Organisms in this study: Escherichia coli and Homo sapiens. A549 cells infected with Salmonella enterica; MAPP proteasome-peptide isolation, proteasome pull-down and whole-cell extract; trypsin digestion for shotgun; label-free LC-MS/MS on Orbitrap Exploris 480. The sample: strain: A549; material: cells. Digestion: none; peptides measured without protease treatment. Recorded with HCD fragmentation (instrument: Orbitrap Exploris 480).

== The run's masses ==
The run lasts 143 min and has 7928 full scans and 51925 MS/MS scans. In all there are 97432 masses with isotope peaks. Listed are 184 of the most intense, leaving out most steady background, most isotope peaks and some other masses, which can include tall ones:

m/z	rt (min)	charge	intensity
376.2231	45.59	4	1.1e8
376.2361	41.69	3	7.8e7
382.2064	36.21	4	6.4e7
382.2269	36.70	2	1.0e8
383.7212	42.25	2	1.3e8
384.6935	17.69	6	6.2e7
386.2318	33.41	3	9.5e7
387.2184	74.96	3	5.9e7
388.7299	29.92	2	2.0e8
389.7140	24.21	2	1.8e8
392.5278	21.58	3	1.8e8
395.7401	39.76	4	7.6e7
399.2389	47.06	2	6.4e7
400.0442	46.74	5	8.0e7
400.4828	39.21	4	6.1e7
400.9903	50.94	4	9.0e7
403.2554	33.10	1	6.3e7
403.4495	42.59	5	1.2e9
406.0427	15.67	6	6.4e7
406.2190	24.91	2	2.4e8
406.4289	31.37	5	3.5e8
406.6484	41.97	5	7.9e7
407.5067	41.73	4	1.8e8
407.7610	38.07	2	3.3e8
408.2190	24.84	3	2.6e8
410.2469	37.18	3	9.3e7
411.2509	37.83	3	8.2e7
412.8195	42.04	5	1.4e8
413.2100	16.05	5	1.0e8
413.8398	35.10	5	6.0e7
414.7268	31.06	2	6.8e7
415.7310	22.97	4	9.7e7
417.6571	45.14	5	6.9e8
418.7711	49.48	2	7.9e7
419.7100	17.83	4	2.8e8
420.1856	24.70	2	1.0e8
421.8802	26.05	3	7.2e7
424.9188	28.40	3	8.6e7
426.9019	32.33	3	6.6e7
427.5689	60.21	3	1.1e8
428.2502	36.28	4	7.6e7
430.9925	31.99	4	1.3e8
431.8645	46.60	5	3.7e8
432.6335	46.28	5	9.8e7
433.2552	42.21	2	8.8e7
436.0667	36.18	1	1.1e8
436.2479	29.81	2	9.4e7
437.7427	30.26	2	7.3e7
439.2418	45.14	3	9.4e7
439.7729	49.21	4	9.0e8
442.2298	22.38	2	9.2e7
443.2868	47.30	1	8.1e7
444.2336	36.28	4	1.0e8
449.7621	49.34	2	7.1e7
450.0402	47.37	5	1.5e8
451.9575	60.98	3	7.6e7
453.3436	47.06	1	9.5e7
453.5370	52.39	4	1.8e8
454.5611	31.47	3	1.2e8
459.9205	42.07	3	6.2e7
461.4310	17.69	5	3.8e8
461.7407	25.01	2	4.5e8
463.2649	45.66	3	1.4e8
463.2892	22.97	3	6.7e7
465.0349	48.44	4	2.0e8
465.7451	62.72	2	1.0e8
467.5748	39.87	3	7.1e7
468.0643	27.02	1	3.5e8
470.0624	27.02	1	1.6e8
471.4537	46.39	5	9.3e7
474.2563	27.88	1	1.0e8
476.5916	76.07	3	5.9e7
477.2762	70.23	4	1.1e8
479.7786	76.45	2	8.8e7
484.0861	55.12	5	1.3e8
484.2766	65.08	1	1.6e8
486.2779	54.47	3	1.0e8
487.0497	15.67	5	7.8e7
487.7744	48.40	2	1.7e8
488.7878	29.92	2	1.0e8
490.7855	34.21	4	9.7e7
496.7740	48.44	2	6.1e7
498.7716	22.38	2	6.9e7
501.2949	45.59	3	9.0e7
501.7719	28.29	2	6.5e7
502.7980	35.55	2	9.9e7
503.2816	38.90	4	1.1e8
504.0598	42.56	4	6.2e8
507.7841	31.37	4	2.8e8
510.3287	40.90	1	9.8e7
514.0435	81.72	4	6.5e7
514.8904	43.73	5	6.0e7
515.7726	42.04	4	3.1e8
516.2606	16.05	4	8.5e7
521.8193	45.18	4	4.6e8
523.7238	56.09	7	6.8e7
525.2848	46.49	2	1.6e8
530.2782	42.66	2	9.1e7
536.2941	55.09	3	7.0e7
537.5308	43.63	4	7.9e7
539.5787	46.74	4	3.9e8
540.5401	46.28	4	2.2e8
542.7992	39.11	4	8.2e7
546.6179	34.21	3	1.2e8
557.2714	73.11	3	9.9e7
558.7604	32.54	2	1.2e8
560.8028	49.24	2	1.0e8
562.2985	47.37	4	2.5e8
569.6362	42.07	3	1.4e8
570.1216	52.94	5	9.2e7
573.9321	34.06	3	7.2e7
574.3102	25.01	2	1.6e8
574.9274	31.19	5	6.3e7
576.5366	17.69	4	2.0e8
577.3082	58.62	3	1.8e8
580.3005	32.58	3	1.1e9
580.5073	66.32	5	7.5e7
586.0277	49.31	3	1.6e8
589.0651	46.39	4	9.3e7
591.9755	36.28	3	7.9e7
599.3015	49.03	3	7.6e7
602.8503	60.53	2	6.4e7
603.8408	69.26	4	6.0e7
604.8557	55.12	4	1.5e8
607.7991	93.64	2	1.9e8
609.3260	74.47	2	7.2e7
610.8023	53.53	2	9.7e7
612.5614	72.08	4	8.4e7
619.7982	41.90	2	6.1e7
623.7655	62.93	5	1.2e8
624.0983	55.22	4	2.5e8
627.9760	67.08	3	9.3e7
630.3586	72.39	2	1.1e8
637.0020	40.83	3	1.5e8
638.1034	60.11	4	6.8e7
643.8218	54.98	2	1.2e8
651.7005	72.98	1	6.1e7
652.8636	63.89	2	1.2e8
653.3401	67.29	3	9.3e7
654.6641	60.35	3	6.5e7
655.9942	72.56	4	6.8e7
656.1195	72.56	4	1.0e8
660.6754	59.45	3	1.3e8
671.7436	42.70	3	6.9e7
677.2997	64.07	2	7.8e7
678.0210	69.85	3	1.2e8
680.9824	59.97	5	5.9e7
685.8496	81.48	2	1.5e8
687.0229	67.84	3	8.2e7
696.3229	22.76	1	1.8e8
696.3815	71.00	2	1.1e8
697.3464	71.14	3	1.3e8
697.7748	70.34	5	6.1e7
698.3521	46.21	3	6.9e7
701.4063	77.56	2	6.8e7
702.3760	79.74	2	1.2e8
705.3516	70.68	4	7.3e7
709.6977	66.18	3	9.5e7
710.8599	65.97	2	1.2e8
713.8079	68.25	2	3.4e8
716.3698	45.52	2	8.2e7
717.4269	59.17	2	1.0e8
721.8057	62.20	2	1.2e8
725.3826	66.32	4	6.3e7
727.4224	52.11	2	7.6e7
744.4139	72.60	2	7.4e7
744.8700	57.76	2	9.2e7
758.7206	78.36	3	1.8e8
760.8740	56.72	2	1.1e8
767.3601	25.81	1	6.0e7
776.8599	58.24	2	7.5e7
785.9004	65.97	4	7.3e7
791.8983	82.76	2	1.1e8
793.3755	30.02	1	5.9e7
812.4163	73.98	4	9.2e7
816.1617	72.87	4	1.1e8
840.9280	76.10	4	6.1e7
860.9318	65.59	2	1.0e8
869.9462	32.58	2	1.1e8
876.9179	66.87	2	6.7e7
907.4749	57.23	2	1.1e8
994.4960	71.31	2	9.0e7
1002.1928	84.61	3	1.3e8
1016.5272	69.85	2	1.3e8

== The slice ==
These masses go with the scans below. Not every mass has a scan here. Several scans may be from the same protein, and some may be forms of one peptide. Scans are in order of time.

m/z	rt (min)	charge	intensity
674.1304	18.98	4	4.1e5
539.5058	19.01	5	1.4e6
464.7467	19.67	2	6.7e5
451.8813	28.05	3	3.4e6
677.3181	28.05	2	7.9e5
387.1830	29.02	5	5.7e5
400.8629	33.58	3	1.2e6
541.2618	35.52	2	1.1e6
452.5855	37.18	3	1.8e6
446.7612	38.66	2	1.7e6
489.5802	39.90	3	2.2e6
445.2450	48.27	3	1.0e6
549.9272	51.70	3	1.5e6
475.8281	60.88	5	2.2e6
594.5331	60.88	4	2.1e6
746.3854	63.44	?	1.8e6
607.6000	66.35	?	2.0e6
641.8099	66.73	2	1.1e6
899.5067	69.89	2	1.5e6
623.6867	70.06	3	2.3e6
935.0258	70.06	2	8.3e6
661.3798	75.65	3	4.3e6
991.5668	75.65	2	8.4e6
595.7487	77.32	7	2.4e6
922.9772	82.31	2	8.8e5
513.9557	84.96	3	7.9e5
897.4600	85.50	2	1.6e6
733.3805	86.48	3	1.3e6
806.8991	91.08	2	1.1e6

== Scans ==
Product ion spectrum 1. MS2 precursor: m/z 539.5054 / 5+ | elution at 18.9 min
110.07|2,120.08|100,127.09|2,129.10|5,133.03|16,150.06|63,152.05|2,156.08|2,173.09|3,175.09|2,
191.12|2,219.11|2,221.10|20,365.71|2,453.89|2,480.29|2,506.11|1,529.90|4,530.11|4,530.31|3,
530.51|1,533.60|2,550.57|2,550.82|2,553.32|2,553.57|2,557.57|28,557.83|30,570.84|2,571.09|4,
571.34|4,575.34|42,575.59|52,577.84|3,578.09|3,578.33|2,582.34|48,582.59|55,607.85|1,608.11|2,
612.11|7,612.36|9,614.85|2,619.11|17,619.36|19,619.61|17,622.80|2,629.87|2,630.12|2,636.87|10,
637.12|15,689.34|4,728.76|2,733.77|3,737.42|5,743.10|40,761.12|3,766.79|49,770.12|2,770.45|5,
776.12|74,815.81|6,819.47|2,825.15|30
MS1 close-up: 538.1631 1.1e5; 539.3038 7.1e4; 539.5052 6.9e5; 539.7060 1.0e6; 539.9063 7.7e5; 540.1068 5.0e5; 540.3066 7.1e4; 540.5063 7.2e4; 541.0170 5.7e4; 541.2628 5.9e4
Peak annotations:
150.06 → y(1) +M
221.10 → y(2) +A
173.09 → b(3)^2 +(+42.01)-SSK
365.71 → b(6)^2 +RTK
480.29 → b(8)^2 +TK
743.10 → b(19)^3
776.12 → b(20)^3 +V
825.15 → b(21)^3 +F
120.08 → F immonium
Proposed peptide: (+42.01)-SSKRTKTKTKKRPQRATSNVFAM
Certainty: good, 90%
From: Myosin regulatory light chain 12A (MYL12A, P19105)

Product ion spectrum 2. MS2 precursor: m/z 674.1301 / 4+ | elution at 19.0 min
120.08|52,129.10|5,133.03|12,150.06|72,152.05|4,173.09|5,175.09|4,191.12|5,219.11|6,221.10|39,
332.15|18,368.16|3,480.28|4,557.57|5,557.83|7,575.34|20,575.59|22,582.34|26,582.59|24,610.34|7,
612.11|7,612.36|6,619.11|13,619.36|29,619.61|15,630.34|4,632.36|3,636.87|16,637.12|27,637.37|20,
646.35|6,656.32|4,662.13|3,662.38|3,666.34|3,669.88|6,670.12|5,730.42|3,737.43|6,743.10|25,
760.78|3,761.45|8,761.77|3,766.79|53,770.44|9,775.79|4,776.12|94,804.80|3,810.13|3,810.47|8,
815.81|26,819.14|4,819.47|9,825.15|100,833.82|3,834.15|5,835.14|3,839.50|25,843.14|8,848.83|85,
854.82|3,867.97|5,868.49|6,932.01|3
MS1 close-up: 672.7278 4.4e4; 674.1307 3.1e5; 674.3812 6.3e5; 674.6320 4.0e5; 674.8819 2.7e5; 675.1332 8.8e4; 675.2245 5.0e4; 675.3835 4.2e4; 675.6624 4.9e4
The same neutral mass as scan 1, in a different charge state and at about the same time. The peaks in common include that scan's b(3)^2, b(8)^2, b(19)^3, b(20)^3, b(21)^3, y(1) and y(2).
Peak annotations:
150.06 → y(1) +M
221.10 → y(2) +A
368.16 → y(3) +F
867.97 → y(15)^2
932.01 → y(16)^2 +K
173.09 → b(3)^2 +(+42.01)-SSK
730.42 → b(6) +RTK
480.28 → b(8)^2 +TK
743.10 → b(19)^3
776.12 → b(20)^3 +V
825.15 → b(21)^3 +F
848.83 → b(22)^3 +A
669.88 → prec-NH3^4
191.12 → int(FA-CO)
219.11 → int(FA)
120.08 → F immonium
670.12 → prec-NH3^4 isotope
Proposed peptide: (+42.01)-SSKRTKTKTKKRPQRATSNVFAM
Certainty: good, 90%
From: Myosin regulatory light chain 12A (MYL12A, P19105)

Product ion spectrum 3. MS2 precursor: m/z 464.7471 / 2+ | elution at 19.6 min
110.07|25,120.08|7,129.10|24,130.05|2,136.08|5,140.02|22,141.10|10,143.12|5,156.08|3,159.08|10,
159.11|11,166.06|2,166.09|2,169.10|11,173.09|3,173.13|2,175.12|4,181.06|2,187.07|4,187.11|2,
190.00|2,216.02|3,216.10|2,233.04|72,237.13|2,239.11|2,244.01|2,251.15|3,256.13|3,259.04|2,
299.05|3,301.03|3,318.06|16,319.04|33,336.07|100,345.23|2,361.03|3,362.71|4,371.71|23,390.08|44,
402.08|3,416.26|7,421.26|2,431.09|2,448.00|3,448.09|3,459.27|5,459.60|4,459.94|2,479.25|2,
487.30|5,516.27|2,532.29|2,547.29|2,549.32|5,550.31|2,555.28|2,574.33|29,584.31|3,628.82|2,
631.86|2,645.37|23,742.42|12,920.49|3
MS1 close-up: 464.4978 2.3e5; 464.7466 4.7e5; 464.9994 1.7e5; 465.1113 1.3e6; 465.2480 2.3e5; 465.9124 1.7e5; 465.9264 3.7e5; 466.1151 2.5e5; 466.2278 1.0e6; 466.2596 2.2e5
Peak annotations:
175.12 → y(1) +R
345.23 → y(3) +AV
416.26 → y(4) +A
487.30 → y(5) +A
574.33 → y(6) +S
645.37 → y(7) +A
742.42 → y(8) +P
371.71 → y(8)^2
187.07 → b(2) +DA
362.71 → y(8)-H2O^2
159.08 → a(2)
256.13 → a(3)
Proposed peptide: DAPASAAAVR
Certainty: firm, 99%
From: Aflatoxin B1 aldehyde reductase member 2 (AKR7A2, O43488)

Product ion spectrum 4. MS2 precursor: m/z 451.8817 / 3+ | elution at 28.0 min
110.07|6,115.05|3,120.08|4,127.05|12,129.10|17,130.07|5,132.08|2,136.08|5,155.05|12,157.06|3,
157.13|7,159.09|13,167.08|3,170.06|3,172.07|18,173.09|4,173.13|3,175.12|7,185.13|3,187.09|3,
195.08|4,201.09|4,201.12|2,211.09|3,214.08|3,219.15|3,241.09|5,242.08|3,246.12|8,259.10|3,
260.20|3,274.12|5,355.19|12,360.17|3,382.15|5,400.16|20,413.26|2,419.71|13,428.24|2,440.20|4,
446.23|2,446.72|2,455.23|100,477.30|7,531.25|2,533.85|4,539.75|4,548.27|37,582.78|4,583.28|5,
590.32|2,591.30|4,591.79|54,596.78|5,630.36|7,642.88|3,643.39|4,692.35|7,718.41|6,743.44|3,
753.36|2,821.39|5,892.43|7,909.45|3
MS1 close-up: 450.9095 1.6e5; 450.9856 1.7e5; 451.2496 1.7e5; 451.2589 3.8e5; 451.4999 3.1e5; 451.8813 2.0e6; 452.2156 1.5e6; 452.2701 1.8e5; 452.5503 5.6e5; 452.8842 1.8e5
Peak annotations:
175.12 → y(1) +R
355.19 → y(5)^2
419.71 → y(6)^2 +E
909.45 → y(7) +A
455.23 → y(7)^2
548.27 → y(8)^2 +W
591.79 → y(9)^2 +S
172.07 → b(2) +GN
259.10 → b(3) +S
428.24 → y(3)-NH3
590.32 → y(4)-H2O
591.30 → y(4)-NH3
692.35 → y(5)-NH3
821.39 → y(6)-NH3
892.43 → y(7)-NH3
446.23 → y(7)-H2O^2
539.75 → y(8)-NH3^2
582.78 → y(9)-H2O^2
155.05 → b(2)-NH3
241.09 → b(3)-H2O
242.08 → b(3)-NH3
173.09 → int(AE-CO)
201.09 → int(AE)
246.12 → int(SW-CO)
274.12 → int(SW)
136.08 → Y immonium
159.09 → W immonium
Proposed peptide: GNSWAETYRNR
Certainty: firm, 99%
From: Aflatoxin B1 aldehyde reductase member 2 (AKR7A2, O43488)

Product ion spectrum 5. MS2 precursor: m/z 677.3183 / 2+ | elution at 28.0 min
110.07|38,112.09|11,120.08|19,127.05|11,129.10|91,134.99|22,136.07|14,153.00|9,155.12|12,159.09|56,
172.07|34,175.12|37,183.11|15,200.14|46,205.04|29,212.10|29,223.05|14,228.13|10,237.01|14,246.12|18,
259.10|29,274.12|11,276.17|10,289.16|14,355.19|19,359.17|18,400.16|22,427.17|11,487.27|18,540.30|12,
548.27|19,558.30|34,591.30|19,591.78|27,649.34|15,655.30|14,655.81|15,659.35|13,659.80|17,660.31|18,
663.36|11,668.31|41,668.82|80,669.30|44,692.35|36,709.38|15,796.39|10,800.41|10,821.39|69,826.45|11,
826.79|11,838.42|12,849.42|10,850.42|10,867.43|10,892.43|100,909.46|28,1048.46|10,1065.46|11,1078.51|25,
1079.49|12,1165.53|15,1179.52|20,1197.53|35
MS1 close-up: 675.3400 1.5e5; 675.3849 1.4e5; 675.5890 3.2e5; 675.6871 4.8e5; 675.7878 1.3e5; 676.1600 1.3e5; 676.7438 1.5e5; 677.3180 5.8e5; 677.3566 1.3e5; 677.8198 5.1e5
The same neutral mass as scan 4, at another charge and at about the same time. Recurring here: scan 4's b(2), b(3), y(1), y(5)^2, y(7), y(8)^2 and y(9)^2.
Peak annotations:
175.12 → y(1) +R
289.16 → y(2) +N
709.38 → y(5) +TYR
355.19 → y(5)^2
838.42 → y(6) +E
909.46 → y(7) +A
548.27 → y(8)^2 +W
591.78 → y(9)^2 +S
172.07 → b(2) +GN
259.10 → b(3) +S
1179.52 → b(10)
591.30 → y(4)-NH3
692.35 → y(5)-NH3
821.39 → y(6)-NH3
892.43 → y(7)-NH3
1078.51 → y(8)-NH3
1165.53 → y(9)-NH3
427.17 → b(4)-H2O
1048.46 → b(9)-NH3
668.31 → prec-H2O^2
246.12 → int(SW-CO)
274.12 → int(SW)
112.09 → R-NH3 immonium
136.07 → Y immonium
159.09 → W immonium
Proposed peptide: GNSWAETYRNR
Certainty: firm, 99%
From: Aflatoxin B1 aldehyde reductase member 2 (AKR7A2, O43488)

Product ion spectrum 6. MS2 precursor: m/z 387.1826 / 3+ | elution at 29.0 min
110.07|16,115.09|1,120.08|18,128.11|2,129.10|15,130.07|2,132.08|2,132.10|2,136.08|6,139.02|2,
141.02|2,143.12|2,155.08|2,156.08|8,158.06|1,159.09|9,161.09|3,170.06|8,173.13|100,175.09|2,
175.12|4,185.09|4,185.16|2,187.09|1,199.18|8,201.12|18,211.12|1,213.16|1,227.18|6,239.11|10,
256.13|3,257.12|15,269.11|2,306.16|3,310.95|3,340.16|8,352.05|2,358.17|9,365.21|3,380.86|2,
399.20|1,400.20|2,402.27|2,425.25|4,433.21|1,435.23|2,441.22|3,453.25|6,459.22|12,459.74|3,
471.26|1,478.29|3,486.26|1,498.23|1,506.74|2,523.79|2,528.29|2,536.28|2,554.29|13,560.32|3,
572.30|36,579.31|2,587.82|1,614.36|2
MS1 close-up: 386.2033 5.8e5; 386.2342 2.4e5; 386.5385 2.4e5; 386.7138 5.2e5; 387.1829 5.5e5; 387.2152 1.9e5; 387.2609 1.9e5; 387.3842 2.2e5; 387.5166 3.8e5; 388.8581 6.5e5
Peak annotations: -
Proposed peptide: unknown

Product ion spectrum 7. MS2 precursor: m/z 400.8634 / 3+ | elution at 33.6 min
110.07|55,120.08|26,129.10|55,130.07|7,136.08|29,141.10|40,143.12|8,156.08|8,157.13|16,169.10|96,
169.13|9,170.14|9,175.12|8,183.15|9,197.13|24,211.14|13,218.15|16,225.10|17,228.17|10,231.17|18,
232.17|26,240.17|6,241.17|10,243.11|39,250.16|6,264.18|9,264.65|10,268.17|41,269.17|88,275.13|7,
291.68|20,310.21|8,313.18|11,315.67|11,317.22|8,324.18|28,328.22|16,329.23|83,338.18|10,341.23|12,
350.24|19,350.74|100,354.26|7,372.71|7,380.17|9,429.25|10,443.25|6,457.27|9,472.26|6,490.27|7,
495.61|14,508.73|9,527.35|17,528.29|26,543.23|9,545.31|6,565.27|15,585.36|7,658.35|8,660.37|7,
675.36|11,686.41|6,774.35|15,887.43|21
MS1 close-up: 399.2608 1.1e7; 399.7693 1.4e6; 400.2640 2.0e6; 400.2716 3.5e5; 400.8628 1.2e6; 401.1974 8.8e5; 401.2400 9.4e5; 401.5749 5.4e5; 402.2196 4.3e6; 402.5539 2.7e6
Peak annotations:
243.11 → y(2) +HS
380.17 → y(3) +H
543.23 → y(4) +Y
508.73 → y(7)^2 +RWM
565.27 → y(8)^2 +L
341.23 → b(3) +ALR
658.35 → b(5) +WM
225.10 → y(2)-H2O
157.13 → a(2)
110.07 → H immonium
136.08 → Y immonium
Proposed peptide: ALRWMYHHS
Certainty: firm, 99%
From: Aflatoxin B1 aldehyde reductase member 2 (AKR7A2, O43488) (or a close relative)

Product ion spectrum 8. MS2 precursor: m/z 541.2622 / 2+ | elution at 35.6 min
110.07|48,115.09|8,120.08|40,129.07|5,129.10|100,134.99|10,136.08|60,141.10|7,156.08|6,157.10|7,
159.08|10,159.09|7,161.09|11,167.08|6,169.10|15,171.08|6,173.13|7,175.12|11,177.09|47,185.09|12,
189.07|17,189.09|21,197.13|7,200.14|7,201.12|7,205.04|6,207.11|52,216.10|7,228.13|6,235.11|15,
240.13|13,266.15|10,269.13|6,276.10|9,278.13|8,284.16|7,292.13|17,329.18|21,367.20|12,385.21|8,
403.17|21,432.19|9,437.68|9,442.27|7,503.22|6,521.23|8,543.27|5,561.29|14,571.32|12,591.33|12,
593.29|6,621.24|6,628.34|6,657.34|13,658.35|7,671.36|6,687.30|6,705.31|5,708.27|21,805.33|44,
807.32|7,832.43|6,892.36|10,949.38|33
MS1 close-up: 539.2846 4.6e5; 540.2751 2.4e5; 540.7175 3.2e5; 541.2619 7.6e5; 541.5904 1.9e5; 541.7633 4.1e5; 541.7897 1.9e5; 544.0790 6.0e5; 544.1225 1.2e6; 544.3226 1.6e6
Peak annotations:
177.09 → y(2) +SA
278.13 → y(3) +T
561.29 → y(6) +PSV
235.11 → b(2) +AY
292.13 → b(3) +G
521.23 → b(6) +ASA
705.31 → b(8) +PS
159.08 → y(2)-H2O
543.27 → y(6)-H2O
432.19 → b(5)-H2O
503.22 → b(6)-H2O
687.30 → b(8)-H2O
207.11 → a(2)
216.10 → int(GAS)
266.15 → int(PSV-H2O)
284.16 → int(PSV)
136.08 → Y immonium
Proposed peptide: AYGASAPSVTSA
Certainty: firm, 99%
From: Aflatoxin B1 aldehyde reductase member 2 (AKR7A2, O43488)

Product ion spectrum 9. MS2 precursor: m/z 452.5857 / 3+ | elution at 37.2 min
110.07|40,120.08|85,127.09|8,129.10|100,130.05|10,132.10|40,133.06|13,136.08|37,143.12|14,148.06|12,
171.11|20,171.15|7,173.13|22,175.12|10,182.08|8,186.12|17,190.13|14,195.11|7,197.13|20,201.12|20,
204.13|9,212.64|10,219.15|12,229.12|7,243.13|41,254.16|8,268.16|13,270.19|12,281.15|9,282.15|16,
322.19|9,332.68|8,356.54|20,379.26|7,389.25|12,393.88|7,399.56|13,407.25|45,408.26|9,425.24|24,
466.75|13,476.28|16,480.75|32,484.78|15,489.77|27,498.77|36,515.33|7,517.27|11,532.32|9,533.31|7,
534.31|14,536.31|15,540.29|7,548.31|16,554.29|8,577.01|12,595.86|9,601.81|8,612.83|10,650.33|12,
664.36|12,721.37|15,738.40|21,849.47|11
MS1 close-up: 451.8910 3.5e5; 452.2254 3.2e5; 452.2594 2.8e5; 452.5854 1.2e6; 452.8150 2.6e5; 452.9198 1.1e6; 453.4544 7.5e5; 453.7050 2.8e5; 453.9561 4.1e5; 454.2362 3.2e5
Peak annotations:
132.10 → y(1) +L
270.19 → b(2) +RL
407.25 → b(3) +H
204.13 → b(3)^2
268.16 → b(4)^2 +Q
664.36 → b(5) +E
332.68 → b(5)^2
721.37 → b(6) +G
849.47 → b(7) +K
425.24 → b(7)^2
498.77 → b(8)^2 +F
548.31 → b(9)^2 +V
612.83 → b(10)^2 +E
243.13 → y(2)-H2O
127.09 → b(2)-NH3^2
489.77 → b(8)-H2O^2
379.26 → a(3)
186.12 → int(GK)
201.12 → int(VE-CO)
229.12 → int(VE)
110.07 → H immonium
120.08 → F immonium
Proposed peptide: RLHQEGKFVEL
Certainty: firm, 99%
From: Aflatoxin B1 aldehyde reductase member 2 (AKR7A2, O43488)

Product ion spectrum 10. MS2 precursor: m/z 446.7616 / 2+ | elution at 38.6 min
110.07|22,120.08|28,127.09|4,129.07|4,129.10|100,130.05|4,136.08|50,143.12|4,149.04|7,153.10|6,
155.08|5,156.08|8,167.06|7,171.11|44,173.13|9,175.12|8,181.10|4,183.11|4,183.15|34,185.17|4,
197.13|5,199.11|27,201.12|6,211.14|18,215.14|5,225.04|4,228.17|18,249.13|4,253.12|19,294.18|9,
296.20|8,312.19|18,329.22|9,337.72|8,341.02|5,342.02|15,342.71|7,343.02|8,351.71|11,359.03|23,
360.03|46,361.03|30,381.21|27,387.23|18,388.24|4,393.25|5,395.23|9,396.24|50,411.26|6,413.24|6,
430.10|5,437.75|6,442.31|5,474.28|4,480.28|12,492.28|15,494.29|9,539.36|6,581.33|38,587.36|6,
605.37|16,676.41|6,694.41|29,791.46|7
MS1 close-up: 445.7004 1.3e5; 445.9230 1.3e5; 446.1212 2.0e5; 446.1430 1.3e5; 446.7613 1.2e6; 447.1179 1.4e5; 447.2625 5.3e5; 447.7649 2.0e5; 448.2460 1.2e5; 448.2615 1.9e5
Peak annotations:
253.12 → y(2) +YA
381.21 → y(3) +K
480.28 → y(4) +V
581.33 → y(5) +T
694.41 → y(6) +L
396.24 → y(7)^2 +P
199.11 → b(2) +TP
312.19 → b(3) +L
413.24 → b(4) +T
676.41 → y(6)-H2O
387.23 → y(7)-H2O^2
181.10 → b(2)-H2O
294.18 → b(3)-H2O
395.23 → b(4)-H2O
494.29 → b(5)-H2O
171.11 → a(2)
437.75 → prec-H2O^2
173.13 → int(TV-CO)
183.11 → int(TV-H2O)
183.15 → int(PL-CO)
197.13 → int(LT-H2O)
201.12 → int(TV)
211.14 → int(PL)
215.14 → int(LT)
228.17 → int(VK)
329.22 → int(TVK)
492.28 → int(TVKY)
539.36 → int(PLTVK)
136.08 → Y immonium
Proposed peptide: TPLTVKYA
Certainty: firm, 99%
From: Eukaryotic translation initiation factor 3 subunit F (EIF3F, O00303)

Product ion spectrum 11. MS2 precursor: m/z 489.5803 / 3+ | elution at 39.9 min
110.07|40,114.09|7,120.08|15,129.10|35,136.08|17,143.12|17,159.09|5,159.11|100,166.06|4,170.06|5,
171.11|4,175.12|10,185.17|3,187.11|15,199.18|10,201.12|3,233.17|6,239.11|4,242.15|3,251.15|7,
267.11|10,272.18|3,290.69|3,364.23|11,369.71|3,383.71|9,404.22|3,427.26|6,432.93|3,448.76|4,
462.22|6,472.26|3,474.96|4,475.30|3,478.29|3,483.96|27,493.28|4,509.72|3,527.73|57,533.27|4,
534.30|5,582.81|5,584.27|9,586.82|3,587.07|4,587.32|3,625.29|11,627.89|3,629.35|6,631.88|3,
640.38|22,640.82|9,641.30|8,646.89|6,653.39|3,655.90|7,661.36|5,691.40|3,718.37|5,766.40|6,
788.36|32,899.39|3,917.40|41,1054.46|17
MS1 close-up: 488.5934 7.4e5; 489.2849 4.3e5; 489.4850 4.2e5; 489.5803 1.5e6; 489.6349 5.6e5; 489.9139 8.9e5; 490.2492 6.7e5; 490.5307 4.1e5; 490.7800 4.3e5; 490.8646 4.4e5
Peak annotations:
625.29 → y(5)
788.36 → y(6) +Y
917.40 → y(7) +E
1054.46 → y(8) +H
527.73 → y(8)^2
584.27 → y(9)^2 +I
640.82 → y(10)^2 +L
187.11 → b(2) +SV
899.39 → y(7)-H2O
661.36 → b(6)-H2O
159.11 → a(2)
239.11 → int(HE-CO)
251.15 → int(IH)
267.11 → int(HE)
364.23 → int(LIH)
493.28 → int(LIHE)
110.07 → H immonium
136.08 → Y immonium
Proposed peptide: SVLIHEYYSREA
Certainty: firm, 99%
From: Eukaryotic translation initiation factor 3 subunit F (EIF3F, O00303)

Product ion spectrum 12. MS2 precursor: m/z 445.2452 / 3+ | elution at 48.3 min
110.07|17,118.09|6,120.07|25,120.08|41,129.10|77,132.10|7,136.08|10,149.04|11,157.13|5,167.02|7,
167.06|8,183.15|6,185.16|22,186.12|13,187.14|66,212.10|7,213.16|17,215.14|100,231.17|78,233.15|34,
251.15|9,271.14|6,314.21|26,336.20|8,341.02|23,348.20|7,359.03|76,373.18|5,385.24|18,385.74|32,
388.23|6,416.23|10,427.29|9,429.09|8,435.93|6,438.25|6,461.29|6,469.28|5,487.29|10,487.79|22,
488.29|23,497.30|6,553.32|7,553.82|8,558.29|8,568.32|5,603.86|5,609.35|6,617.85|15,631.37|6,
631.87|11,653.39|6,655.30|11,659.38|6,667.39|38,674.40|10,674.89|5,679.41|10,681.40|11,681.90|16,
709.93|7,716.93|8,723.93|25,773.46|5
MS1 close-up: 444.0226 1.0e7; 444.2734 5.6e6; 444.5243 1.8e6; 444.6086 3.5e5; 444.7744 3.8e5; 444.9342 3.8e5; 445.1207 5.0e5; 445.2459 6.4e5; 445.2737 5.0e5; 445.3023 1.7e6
Peak annotations:
118.09 → y(1) +V
469.28 → y(4) +HLT
679.41 → y(6) +PI
373.18 → b(3) +SRE
271.14 → b(5)^2 +AP
655.30 → b(6) +N
558.29 → b(10)^2
314.21 → y(3)-H2O
388.23 → y(7)-H2O^2
110.07 → H immonium
Proposed peptide: SREAPNPIHLTV
Certainty: good, 90%
From: Eukaryotic translation initiation factor 3 subunit F (EIF3F, O00303)

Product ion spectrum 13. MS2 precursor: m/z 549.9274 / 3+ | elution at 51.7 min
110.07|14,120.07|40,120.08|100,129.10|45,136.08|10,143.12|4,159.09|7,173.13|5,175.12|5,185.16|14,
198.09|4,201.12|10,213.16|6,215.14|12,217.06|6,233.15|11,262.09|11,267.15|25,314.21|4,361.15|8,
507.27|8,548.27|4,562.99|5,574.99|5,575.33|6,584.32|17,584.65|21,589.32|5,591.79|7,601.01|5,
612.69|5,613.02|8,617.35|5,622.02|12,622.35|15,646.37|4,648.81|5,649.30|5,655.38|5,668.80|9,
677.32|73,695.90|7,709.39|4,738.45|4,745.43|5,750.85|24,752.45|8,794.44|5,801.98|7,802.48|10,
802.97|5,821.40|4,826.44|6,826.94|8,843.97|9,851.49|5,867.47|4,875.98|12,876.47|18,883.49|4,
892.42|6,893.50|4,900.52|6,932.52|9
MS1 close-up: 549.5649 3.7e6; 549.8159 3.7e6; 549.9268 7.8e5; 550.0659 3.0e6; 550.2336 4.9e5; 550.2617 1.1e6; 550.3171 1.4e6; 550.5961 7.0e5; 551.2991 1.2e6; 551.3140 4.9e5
Relative to scan 4, this peptide measures about 294.14 Da heavier. Shared peaks include scan 4's y(1), y(8)^2 and y(9)^2.
Peak annotations:
175.12 → y(1) +R
548.27 → y(8)^2
591.79 → y(9)^2 +S
648.81 → y(10)^2 +N
677.32 → y(11)^2 +G
750.85 → y(12)^2 +F
821.40 → y(6)-NH3
892.42 → y(7)-NH3
668.80 → y(11)-NH3^2
267.15 → a(2)
120.08 → F immonium
136.08 → Y immonium
159.09 → W immonium
Proposed peptide: FFGNSWAETYRNR
Certainty: firm, 99%
From: Aflatoxin B1 aldehyde reductase member 2 (AKR7A2, O43488)

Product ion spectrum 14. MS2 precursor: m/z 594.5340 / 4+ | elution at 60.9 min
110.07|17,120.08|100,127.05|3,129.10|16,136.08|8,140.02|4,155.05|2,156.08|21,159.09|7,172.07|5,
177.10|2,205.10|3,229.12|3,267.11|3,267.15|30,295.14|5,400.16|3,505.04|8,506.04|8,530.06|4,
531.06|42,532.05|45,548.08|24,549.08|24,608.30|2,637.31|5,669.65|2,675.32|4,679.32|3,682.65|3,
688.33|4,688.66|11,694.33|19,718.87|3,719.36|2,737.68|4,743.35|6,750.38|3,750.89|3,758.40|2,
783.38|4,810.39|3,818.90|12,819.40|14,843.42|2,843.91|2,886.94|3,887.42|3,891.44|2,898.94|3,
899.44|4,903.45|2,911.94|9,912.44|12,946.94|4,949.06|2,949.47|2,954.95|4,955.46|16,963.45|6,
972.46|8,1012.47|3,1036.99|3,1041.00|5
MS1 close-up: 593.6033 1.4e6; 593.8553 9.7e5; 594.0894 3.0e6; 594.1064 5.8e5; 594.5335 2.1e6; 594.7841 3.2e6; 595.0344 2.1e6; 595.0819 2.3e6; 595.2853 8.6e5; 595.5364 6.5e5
Against scan 13, this peptide measures about 727.35 Da heavier. Shifted by that mass, divided by the ion's charge: that scan's y(8)^2 to 911.94 (y(13)^2 here), y(9)^2 to 955.46 (y(14)^2 here), y(10)^2 to 1012.47 (y(15)^2 here), y(11)^2 to 1041.00 (y(16)^2 here).
Peak annotations:
156.08 → y(1) +H
718.87 → y(10)^2
783.38 → y(11)^2 +E
818.90 → y(12)^2 +A
911.94 → y(13)^2 +W
608.30 → y(13)^3
955.46 → y(14)^2 +S
637.31 → y(14)^3
1012.47 → y(15)^2 +N
675.32 → y(15)^3
1041.00 → y(16)^2 +G
694.33 → y(16)^3
743.35 → y(17)^3 +F
295.14 → b(2) +FF
267.11 → y(2)-H2O
810.39 → y(12)-NH3^2
946.94 → y(14)-NH3^2
1036.99 → b(16)-H2O^2
267.15 → a(2)
172.07 → int(GN)
177.10 → int(FG-CO)
205.10 → int(FG)
110.07 → H immonium
120.08 → F immonium
136.08 → Y immonium
159.09 → W immonium
819.40 → y(12)^2 isotope
912.44 → y(13)^2 isotope
Proposed peptide: FFGNSWAETYRNRFWKEH
Certainty: firm, 99%
From: Aflatoxin B1 aldehyde reductase member 2 (AKR7A2, O43488)

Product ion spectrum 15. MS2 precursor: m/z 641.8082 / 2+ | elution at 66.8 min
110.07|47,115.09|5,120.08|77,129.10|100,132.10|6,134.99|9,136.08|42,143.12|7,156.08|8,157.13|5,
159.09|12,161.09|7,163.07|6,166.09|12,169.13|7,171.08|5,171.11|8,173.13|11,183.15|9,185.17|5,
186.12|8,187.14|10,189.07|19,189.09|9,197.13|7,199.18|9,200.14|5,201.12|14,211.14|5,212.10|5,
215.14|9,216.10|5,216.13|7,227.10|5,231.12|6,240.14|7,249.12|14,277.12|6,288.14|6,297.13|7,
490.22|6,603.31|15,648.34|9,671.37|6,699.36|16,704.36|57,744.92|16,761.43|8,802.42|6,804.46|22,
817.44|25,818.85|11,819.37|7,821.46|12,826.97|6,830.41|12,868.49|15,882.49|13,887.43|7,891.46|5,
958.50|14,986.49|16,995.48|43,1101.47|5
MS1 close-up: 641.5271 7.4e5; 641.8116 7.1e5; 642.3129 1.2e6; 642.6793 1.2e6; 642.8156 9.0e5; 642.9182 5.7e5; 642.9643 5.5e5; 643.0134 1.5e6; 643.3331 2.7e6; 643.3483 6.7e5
Peak annotations:
166.09 → y(1) +F
297.13 → y(2) +M
995.48 → y(9)
189.07 → b(2) +MG
288.14 → b(3) +V
699.36 → b(7)
830.41 → b(8) +M
887.43 → b(9) +G
986.49 → b(10) +V
671.37 → a(7)
958.50 → a(10)
120.08 → F immonium
Proposed peptide: MGVPGRTMGVMF
Certainty: good, 95%
From: Eukaryotic translation initiation factor 3 subunit F (EIF3F, O00303)

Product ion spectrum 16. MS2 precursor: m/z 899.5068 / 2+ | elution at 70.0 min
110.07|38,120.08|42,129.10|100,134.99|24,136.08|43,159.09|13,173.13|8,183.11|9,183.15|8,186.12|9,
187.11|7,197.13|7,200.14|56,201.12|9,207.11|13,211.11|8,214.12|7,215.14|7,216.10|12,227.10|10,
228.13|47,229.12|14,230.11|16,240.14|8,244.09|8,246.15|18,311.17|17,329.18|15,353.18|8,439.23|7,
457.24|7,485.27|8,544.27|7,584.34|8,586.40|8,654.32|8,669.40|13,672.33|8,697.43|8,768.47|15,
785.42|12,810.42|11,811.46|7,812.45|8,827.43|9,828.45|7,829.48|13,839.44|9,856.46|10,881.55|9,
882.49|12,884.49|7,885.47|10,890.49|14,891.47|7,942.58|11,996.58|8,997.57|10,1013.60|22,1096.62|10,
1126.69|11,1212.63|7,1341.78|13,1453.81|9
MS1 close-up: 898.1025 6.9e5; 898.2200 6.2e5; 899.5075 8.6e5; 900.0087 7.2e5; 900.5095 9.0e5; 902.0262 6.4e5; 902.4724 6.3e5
Peak annotations:
246.15 → y(2) +NL
586.40 → y(5) +KLV
829.48 → y(7) +NE
942.58 → y(8) +L
1013.60 → y(9) +A
1126.69 → y(10) +I
1341.78 → y(12) +SQ
228.13 → b(2) +NL
329.18 → b(3) +T
457.24 → b(4) +Q
544.27 → b(5) +S
672.33 → b(6) +Q
785.42 → b(7) +I
856.46 → b(8) +A
1212.63 → b(11) +LNE
1453.81 → b(13) +KL
229.12 → y(2)-NH3
697.43 → y(6)-H2O
811.46 → y(7)-H2O
812.45 → y(7)-NH3
996.58 → y(9)-NH3
211.11 → b(2)-NH3
311.17 → b(3)-H2O
439.23 → b(4)-H2O
654.32 → b(6)-H2O
839.44 → b(8)-NH3
200.14 → a(2)
890.49 → prec-H2O^2
186.12 → int(VN-CO)
197.13 → int(LT-H2O)
214.12 → int(VN)
215.14 → int(LT)
216.10 → int(QS)
230.11 → int(TQ)
244.09 → int(NE)
485.27 → int(LNEK)
Proposed peptide: NLTQSQIALNEKLVNL
Certainty: firm, 99%
From: Eukaryotic translation initiation factor 3 subunit F (EIF3F, O00303)

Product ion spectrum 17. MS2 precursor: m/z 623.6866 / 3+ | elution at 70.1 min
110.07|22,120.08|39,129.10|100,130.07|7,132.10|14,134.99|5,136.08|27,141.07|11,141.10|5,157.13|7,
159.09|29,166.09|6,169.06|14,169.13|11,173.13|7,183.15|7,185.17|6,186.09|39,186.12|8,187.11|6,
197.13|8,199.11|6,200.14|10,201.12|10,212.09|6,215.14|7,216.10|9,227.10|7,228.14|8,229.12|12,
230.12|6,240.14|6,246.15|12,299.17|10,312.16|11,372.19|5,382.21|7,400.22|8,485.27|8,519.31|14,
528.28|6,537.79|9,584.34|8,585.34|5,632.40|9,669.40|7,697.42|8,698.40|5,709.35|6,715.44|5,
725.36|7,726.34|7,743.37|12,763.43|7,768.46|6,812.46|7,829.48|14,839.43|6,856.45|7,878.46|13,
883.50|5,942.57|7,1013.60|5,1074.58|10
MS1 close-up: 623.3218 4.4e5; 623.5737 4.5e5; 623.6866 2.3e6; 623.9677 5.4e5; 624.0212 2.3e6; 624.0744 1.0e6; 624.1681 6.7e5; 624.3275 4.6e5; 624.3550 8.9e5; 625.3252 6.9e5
Relative to scan 16, this peptide measures about 71.04 Da heavier. Recurring here: scan 16's y(2), y(7), y(8) and y(9). Shifted by that mass: that scan's b(2) to 299.17 (b(3) here), b(3) to 400.22 (b(4) here), b(4) to 528.28 (b(5) here), b(6) to 743.37 (b(7) here), b(7) to 856.45 (b(8) here).
Peak annotations:
132.10 → y(1) +L
246.15 → y(2) +N
715.44 → y(6)
829.48 → y(7) +N
942.57 → y(8) +L
1013.60 → y(9) +A
186.09 → b(2) +AN
299.17 → b(3) +L
400.22 → b(4) +T
528.28 → b(5) +Q
743.37 → b(7) +SQ
856.45 → b(8) +I
812.46 → b(15)^2
228.14 → y(2)-H2O
229.12 → y(2)-NH3
697.42 → y(6)-H2O
169.06 → b(2)-NH3
382.21 → b(4)-H2O
725.36 → b(7)-H2O
726.34 → b(7)-NH3
839.43 → b(8)-NH3
485.27 → int(LNEK)
Proposed peptide: ANLTQSQIALNEKLVNL
Certainty: firm, 99%
From: Eukaryotic translation initiation factor 3 subunit F (EIF3F, O00303)

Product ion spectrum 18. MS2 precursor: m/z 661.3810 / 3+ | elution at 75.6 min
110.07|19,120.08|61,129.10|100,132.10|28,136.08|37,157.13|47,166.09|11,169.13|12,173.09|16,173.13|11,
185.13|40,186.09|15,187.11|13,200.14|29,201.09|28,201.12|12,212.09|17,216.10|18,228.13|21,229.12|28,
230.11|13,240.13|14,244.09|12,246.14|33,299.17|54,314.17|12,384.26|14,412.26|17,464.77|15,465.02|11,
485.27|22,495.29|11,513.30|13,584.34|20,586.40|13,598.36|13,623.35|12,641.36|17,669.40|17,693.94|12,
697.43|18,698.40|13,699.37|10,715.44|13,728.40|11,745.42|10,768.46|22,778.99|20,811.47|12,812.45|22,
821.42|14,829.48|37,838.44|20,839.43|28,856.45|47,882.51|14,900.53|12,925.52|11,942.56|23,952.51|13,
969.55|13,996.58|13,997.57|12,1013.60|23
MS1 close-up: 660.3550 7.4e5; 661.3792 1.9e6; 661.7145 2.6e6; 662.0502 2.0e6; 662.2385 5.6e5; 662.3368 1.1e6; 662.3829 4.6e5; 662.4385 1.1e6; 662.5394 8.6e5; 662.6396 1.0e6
Compared with scan 17, this peptide measures about 113.08 Da heavier. Recurring here: scan 17's y(1), y(2), y(6), y(7), y(8) and y(9). Shifted by that mass: that scan's b(2) to 299.17 (b(3) here), b(3) to 412.26 (b(4) here), b(4) to 513.30 (b(5) here), b(5) to 641.36 (b(6) here), b(7) to 856.45 (b(8) here).
Peak annotations:
132.10 → y(1) +L
246.14 → y(2) +N
586.40 → y(5) +KLV
715.44 → y(6) +E
829.48 → y(7) +N
942.56 → y(8) +L
1013.60 → y(9) +A
185.13 → b(2) +LA
299.17 → b(3) +N
412.26 → b(4) +L
513.30 → b(5) +T
641.36 → b(6) +Q
728.40 → b(7) +S
856.45 → b(8) +Q
969.55 → b(9) +I
228.13 → y(2)-H2O
229.12 → y(2)-NH3
697.43 → y(6)-H2O
811.47 → y(7)-H2O
812.45 → y(7)-NH3
996.58 → y(9)-NH3
495.29 → b(5)-H2O
623.35 → b(6)-H2O
838.44 → b(8)-H2O
839.43 → b(8)-NH3
952.51 → b(9)-NH3
157.13 → a(2)
384.26 → a(4)
186.09 → int(AN)
216.10 → int(QS)
230.11 → int(TQ)
244.09 → int(NE)
485.27 → int(LNEK)
Proposed peptide: LANLTQSQIALNEKLVNL
Certainty: firm, 99%
From: Eukaryotic translation initiation factor 3 subunit F (EIF3F, O00303)

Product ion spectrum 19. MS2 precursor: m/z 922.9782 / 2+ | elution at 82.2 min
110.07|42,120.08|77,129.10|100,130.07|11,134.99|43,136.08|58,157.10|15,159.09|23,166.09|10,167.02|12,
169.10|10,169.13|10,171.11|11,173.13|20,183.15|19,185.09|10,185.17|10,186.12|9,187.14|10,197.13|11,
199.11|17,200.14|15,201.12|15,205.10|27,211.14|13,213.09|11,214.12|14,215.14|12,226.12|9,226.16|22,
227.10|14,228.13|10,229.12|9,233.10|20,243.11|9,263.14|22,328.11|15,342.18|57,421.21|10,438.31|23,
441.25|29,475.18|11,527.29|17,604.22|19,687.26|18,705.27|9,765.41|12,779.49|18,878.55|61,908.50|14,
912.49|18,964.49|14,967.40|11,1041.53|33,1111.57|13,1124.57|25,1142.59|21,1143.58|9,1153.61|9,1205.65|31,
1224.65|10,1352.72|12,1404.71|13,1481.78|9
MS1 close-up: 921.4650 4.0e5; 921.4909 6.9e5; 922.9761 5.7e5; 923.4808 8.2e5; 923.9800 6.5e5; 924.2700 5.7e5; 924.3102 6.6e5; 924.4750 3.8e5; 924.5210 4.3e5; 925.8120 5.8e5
Peak annotations:
263.14 → y(2) +ML
967.40 → y(8)
1404.71 → y(12)
214.12 → b(2) +VN
342.18 → b(3) +Q
441.25 → b(4) +V
779.49 → b(7) +PKI
878.55 → b(8) +V
1205.65 → b(11) +PDD
1352.72 → b(12) +F
1481.78 → b(13) +E
186.12 → a(2)
328.11 → int(PDD)
438.31 → int(VPKI)
475.18 → int(PDDF)
604.22 → int(PDDFE)
120.08 → F immonium
Proposed peptide: VNQVPKIVPDDFETML
Certainty: firm, 99%
From: Eukaryotic translation initiation factor 3 subunit F (EIF3F, O00303)

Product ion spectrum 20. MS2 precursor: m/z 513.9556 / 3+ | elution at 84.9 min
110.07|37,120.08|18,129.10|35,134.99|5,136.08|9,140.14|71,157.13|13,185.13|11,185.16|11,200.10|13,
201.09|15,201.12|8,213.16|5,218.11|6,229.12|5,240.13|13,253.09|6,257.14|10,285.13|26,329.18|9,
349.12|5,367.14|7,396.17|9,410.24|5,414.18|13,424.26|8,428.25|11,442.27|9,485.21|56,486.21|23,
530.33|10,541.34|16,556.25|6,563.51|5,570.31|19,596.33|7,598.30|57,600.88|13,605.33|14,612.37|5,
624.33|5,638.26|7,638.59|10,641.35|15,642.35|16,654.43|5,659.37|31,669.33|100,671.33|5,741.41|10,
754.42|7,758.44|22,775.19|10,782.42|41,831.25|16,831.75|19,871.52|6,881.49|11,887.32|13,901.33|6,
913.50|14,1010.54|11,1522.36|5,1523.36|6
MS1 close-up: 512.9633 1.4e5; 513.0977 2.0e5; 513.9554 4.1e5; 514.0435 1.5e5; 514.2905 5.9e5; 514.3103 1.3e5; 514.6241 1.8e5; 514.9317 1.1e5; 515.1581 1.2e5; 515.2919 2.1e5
Peak annotations:
218.11 → y(2) +QA
530.33 → y(5) +KAL
659.37 → y(6) +E
758.44 → y(7) +V
871.52 → y(8) +L
285.13 → b(2) +HF
414.18 → b(3) +E
485.21 → b(4) +A
598.30 → b(5) +I
669.33 → b(6) +A
782.42 → b(7) +L
881.49 → b(8) +V
1010.54 → b(9) +E
605.33 → b(11)^2 +KA
200.10 → y(2)-H2O
201.09 → y(2)-NH3
642.35 → y(6)-NH3
741.41 → y(7)-NH3
396.17 → b(3)-H2O
596.33 → b(11)-H2O^2
257.14 → a(2)
754.42 → a(7)
157.13 → int(AI-CO)
185.13 → int(AI)
185.16 → int(LV-CO)
201.12 → int(VE-CO)
213.16 → int(LV)
229.12 → int(VE)
329.18 → int(EKA)
428.25 → int(VEKA)
442.27 → int(EKAL)
110.07 → H immonium
120.08 → F immonium
Proposed peptide: HFEAIALVEKALQA
Certainty: firm, 99%
From: Aflatoxin B1 aldehyde reductase member 2 (AKR7A2, O43488)

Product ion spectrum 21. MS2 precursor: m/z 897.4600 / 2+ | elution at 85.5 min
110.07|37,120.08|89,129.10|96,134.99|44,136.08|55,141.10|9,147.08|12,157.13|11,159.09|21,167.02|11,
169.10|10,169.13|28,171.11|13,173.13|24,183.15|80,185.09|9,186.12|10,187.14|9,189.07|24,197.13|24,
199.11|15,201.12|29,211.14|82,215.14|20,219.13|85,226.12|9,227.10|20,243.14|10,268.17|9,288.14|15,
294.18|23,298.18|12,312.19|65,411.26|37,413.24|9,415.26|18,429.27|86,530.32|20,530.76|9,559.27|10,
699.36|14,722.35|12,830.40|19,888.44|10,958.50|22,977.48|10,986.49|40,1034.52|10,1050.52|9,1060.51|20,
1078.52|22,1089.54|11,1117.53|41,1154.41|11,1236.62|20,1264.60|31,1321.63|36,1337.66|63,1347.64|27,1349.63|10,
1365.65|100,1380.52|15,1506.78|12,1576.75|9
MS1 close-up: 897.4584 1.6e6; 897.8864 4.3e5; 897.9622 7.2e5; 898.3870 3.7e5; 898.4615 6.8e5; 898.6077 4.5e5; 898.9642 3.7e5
Compared with scan 15, this peptide measures about 511.30 Da heavier. The peaks in common include that scan's b(2), b(3), b(7), b(8) and b(10). Shifted by that mass: scan 15's y(9) to 1506.78 (y(14) here).
Peak annotations:
219.13 → y(2) +TV
429.27 → y(4) +PL
530.32 → y(5) +T
1506.78 → y(14)
189.07 → b(2) +MG
288.14 → b(3) +V
699.36 → b(7)
830.40 → b(8) +M
986.49 → b(10) +GV
1117.53 → b(11) +M
559.27 → b(11)^2
1264.60 → b(12) +F
1365.65 → b(13) +T
201.12 → y(2)-H2O
411.26 → y(4)-H2O
1347.64 → b(13)-H2O
958.50 → a(10)
1089.54 → a(11)
1337.66 → a(13)
294.18 → int(TPL-H2O)
312.19 → int(TPL)
413.24 → int(TPLT)
120.08 → F immonium
Proposed peptide: MGVPGRTMGVMFTPLTV
Certainty: firm, 99%
From: Eukaryotic translation initiation factor 3 subunit F (EIF3F, O00303)

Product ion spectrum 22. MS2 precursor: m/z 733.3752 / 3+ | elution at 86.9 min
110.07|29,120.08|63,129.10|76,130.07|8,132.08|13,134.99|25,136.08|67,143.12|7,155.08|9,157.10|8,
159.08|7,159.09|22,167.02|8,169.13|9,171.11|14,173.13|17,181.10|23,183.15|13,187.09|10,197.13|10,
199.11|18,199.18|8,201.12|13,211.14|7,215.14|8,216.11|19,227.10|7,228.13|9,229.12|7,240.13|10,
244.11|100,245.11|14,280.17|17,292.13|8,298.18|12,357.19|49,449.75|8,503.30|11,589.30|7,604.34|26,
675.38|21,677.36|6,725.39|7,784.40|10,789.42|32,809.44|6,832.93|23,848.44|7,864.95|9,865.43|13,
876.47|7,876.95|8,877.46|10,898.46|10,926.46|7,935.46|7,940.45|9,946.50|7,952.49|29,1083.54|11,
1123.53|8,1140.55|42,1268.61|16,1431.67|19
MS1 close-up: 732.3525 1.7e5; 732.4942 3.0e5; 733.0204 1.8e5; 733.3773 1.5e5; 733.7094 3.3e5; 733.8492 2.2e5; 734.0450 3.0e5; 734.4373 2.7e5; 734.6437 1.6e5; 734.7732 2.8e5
Peak annotations:
503.30 → y(4)
604.34 → y(5) +T
675.38 → y(6) +A
789.42 → y(7) +N
952.49 → y(8) +Y
1140.55 → y(10) +GM
1268.61 → y(11) +Q
1431.67 → y(12) +Y
244.11 → b(2) +GW
357.19 → b(3) +I
228.13 → y(2)-H2O
229.12 → y(2)-NH3
935.46 → y(8)-NH3
1123.53 → y(10)-NH3
216.11 → a(2)
171.11 → int(PT-CO)
173.13 → int(TV-CO)
181.10 → int(PT-H2O)
183.15 → int(LP-CO)
199.11 → int(PT)
201.12 → int(TV)
211.14 → int(LP)
280.17 → int(PTV-H2O)
292.13 → int(YQ)
298.18 → int(PTV)
589.30 → int(PTVYQ)
136.08 → Y immonium
159.09 → W immonium
Proposed peptide: GWILPTVYQGMYNATTRQV
Certainty: firm, 99%
From: Aflatoxin B1 aldehyde reductase member 2 (AKR7A2, O43488)

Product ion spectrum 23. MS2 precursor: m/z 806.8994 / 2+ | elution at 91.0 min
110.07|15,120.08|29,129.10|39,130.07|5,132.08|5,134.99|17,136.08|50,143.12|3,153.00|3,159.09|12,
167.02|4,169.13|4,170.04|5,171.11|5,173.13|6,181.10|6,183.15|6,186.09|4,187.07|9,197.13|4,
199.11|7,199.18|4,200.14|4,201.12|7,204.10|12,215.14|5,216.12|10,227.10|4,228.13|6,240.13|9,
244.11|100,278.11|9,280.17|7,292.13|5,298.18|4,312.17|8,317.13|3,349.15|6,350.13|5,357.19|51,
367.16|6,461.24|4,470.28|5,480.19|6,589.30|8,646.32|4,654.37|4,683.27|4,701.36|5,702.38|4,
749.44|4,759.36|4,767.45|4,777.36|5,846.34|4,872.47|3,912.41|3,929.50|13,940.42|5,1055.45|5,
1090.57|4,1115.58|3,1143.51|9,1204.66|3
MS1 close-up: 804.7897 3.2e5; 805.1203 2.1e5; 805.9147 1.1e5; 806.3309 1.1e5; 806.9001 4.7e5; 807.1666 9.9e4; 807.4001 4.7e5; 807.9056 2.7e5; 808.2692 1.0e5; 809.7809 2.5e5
Compared with scan 22, the neutral mass is about 585.32 Da lighter. The peaks in common include scan 22's b(2) and b(3). Shifted by that mass: that scan's y(7) to 204.10 (y(2) here), y(8) to 367.16 (y(3) here), y(11) to 683.27 (y(6) here), y(12) to 846.34 (y(7) here).
Peak annotations:
204.10 → y(2) +NA
367.16 → y(3) +Y
683.27 → y(6) +QGM
846.34 → y(7) +Y
1143.51 → y(10) +PTV
244.11 → b(2) +GW
357.19 → b(3) +I
470.28 → b(4) +L
767.45 → b(7) +PTV
1115.58 → b(10) +YQG
186.09 → y(2)-H2O
187.07 → y(2)-NH3
349.15 → y(3)-H2O
350.13 → y(3)-NH3
480.19 → y(4)-H2O
749.44 → b(7)-H2O
216.12 → a(2)
171.11 → int(PT-CO)
173.13 → int(TV-CO)
181.10 → int(PT-H2O)
199.11 → int(PT)
201.12 → int(TV)
278.11 → int(YN)
280.17 → int(PTV-H2O)
292.13 → int(YQ)
298.18 → int(PTV)
317.13 → int(QGM)
461.24 → int(PTVY)
589.30 → int(PTVYQ)
646.32 → int(PTVYQG)
136.08 → Y immonium
159.09 → W immonium
Proposed peptide: GWILPTVYQGMYNA
Certainty: good, 90%
From: Aflatoxin B1 aldehyde reductase member 2 (AKR7A2, O43488) (or a close relative)

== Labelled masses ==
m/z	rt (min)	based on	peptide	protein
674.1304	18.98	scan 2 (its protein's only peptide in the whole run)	(+42.01)-SSKRTKTKTKKRPQRATSNVFAM	MYL12A (rests on one peptide)
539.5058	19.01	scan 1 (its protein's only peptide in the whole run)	(+42.01)-SSKRTKTKTKKRPQRATSNVFAM	MYL12A (rests on one peptide)
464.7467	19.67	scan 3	DAPASAAAVR	AKR7A2
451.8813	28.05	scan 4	GNSWAETYRNR	AKR7A2
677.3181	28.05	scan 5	GNSWAETYRNR	AKR7A2
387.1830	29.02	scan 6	no label	-
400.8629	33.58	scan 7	ALRWMYHHS	AKR7A2 (or a close relative)
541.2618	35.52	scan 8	AYGASAPSVTSA	AKR7A2
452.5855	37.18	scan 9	RLHQEGKFVEL	AKR7A2
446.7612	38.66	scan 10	TPLTVKYA	EIF3F
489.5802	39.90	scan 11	SVLIHEYYSREA	EIF3F
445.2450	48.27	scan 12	SREAPNPIHLTV	EIF3F
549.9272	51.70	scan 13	FFGNSWAETYRNR	AKR7A2
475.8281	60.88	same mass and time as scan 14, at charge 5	FFGNSWAETYRNRFWKEH	AKR7A2
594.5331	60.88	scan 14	FFGNSWAETYRNRFWKEH	AKR7A2
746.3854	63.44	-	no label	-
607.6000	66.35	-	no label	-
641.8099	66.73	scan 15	MGVPGRTMGVMF	EIF3F
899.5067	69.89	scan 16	NLTQSQIALNEKLVNL	EIF3F
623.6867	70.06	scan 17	ANLTQSQIALNEKLVNL	EIF3F
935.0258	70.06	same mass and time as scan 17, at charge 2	ANLTQSQIALNEKLVNL	EIF3F
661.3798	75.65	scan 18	LANLTQSQIALNEKLVNL	EIF3F
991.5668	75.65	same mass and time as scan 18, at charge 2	LANLTQSQIALNEKLVNL	EIF3F
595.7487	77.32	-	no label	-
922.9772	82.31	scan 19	VNQVPKIVPDDFETML	EIF3F
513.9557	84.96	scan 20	HFEAIALVEKALQA	AKR7A2
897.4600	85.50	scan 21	MGVPGRTMGVMFTPLTV	EIF3F
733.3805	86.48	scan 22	GWILPTVYQGMYNATTRQV	AKR7A2
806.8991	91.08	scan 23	GWILPTVYQGMYNA	AKR7A2 (or a close relative)

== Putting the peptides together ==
- Scans 3, 4, 5, 7, 8, 9, 13, 14, 20, 22 and 23: 10 peptides of Aflatoxin B1 aldehyde reductase member 2 (AKR7A2, O43488). These scans cover residues 52-61, 158-168, 189-207 and 251-303 of its 359 residues. 2 of the peptides could also come from a close relative.
- Scans 10, 11, 12, 15, 16, 17, 18, 19 and 21: 9 peptides of Eukaryotic translation initiation factor 3 subunit F (EIF3F, O00303). These scans cover residues 183-202, 221-240, 312-327 and 340-357 of its 357 residues.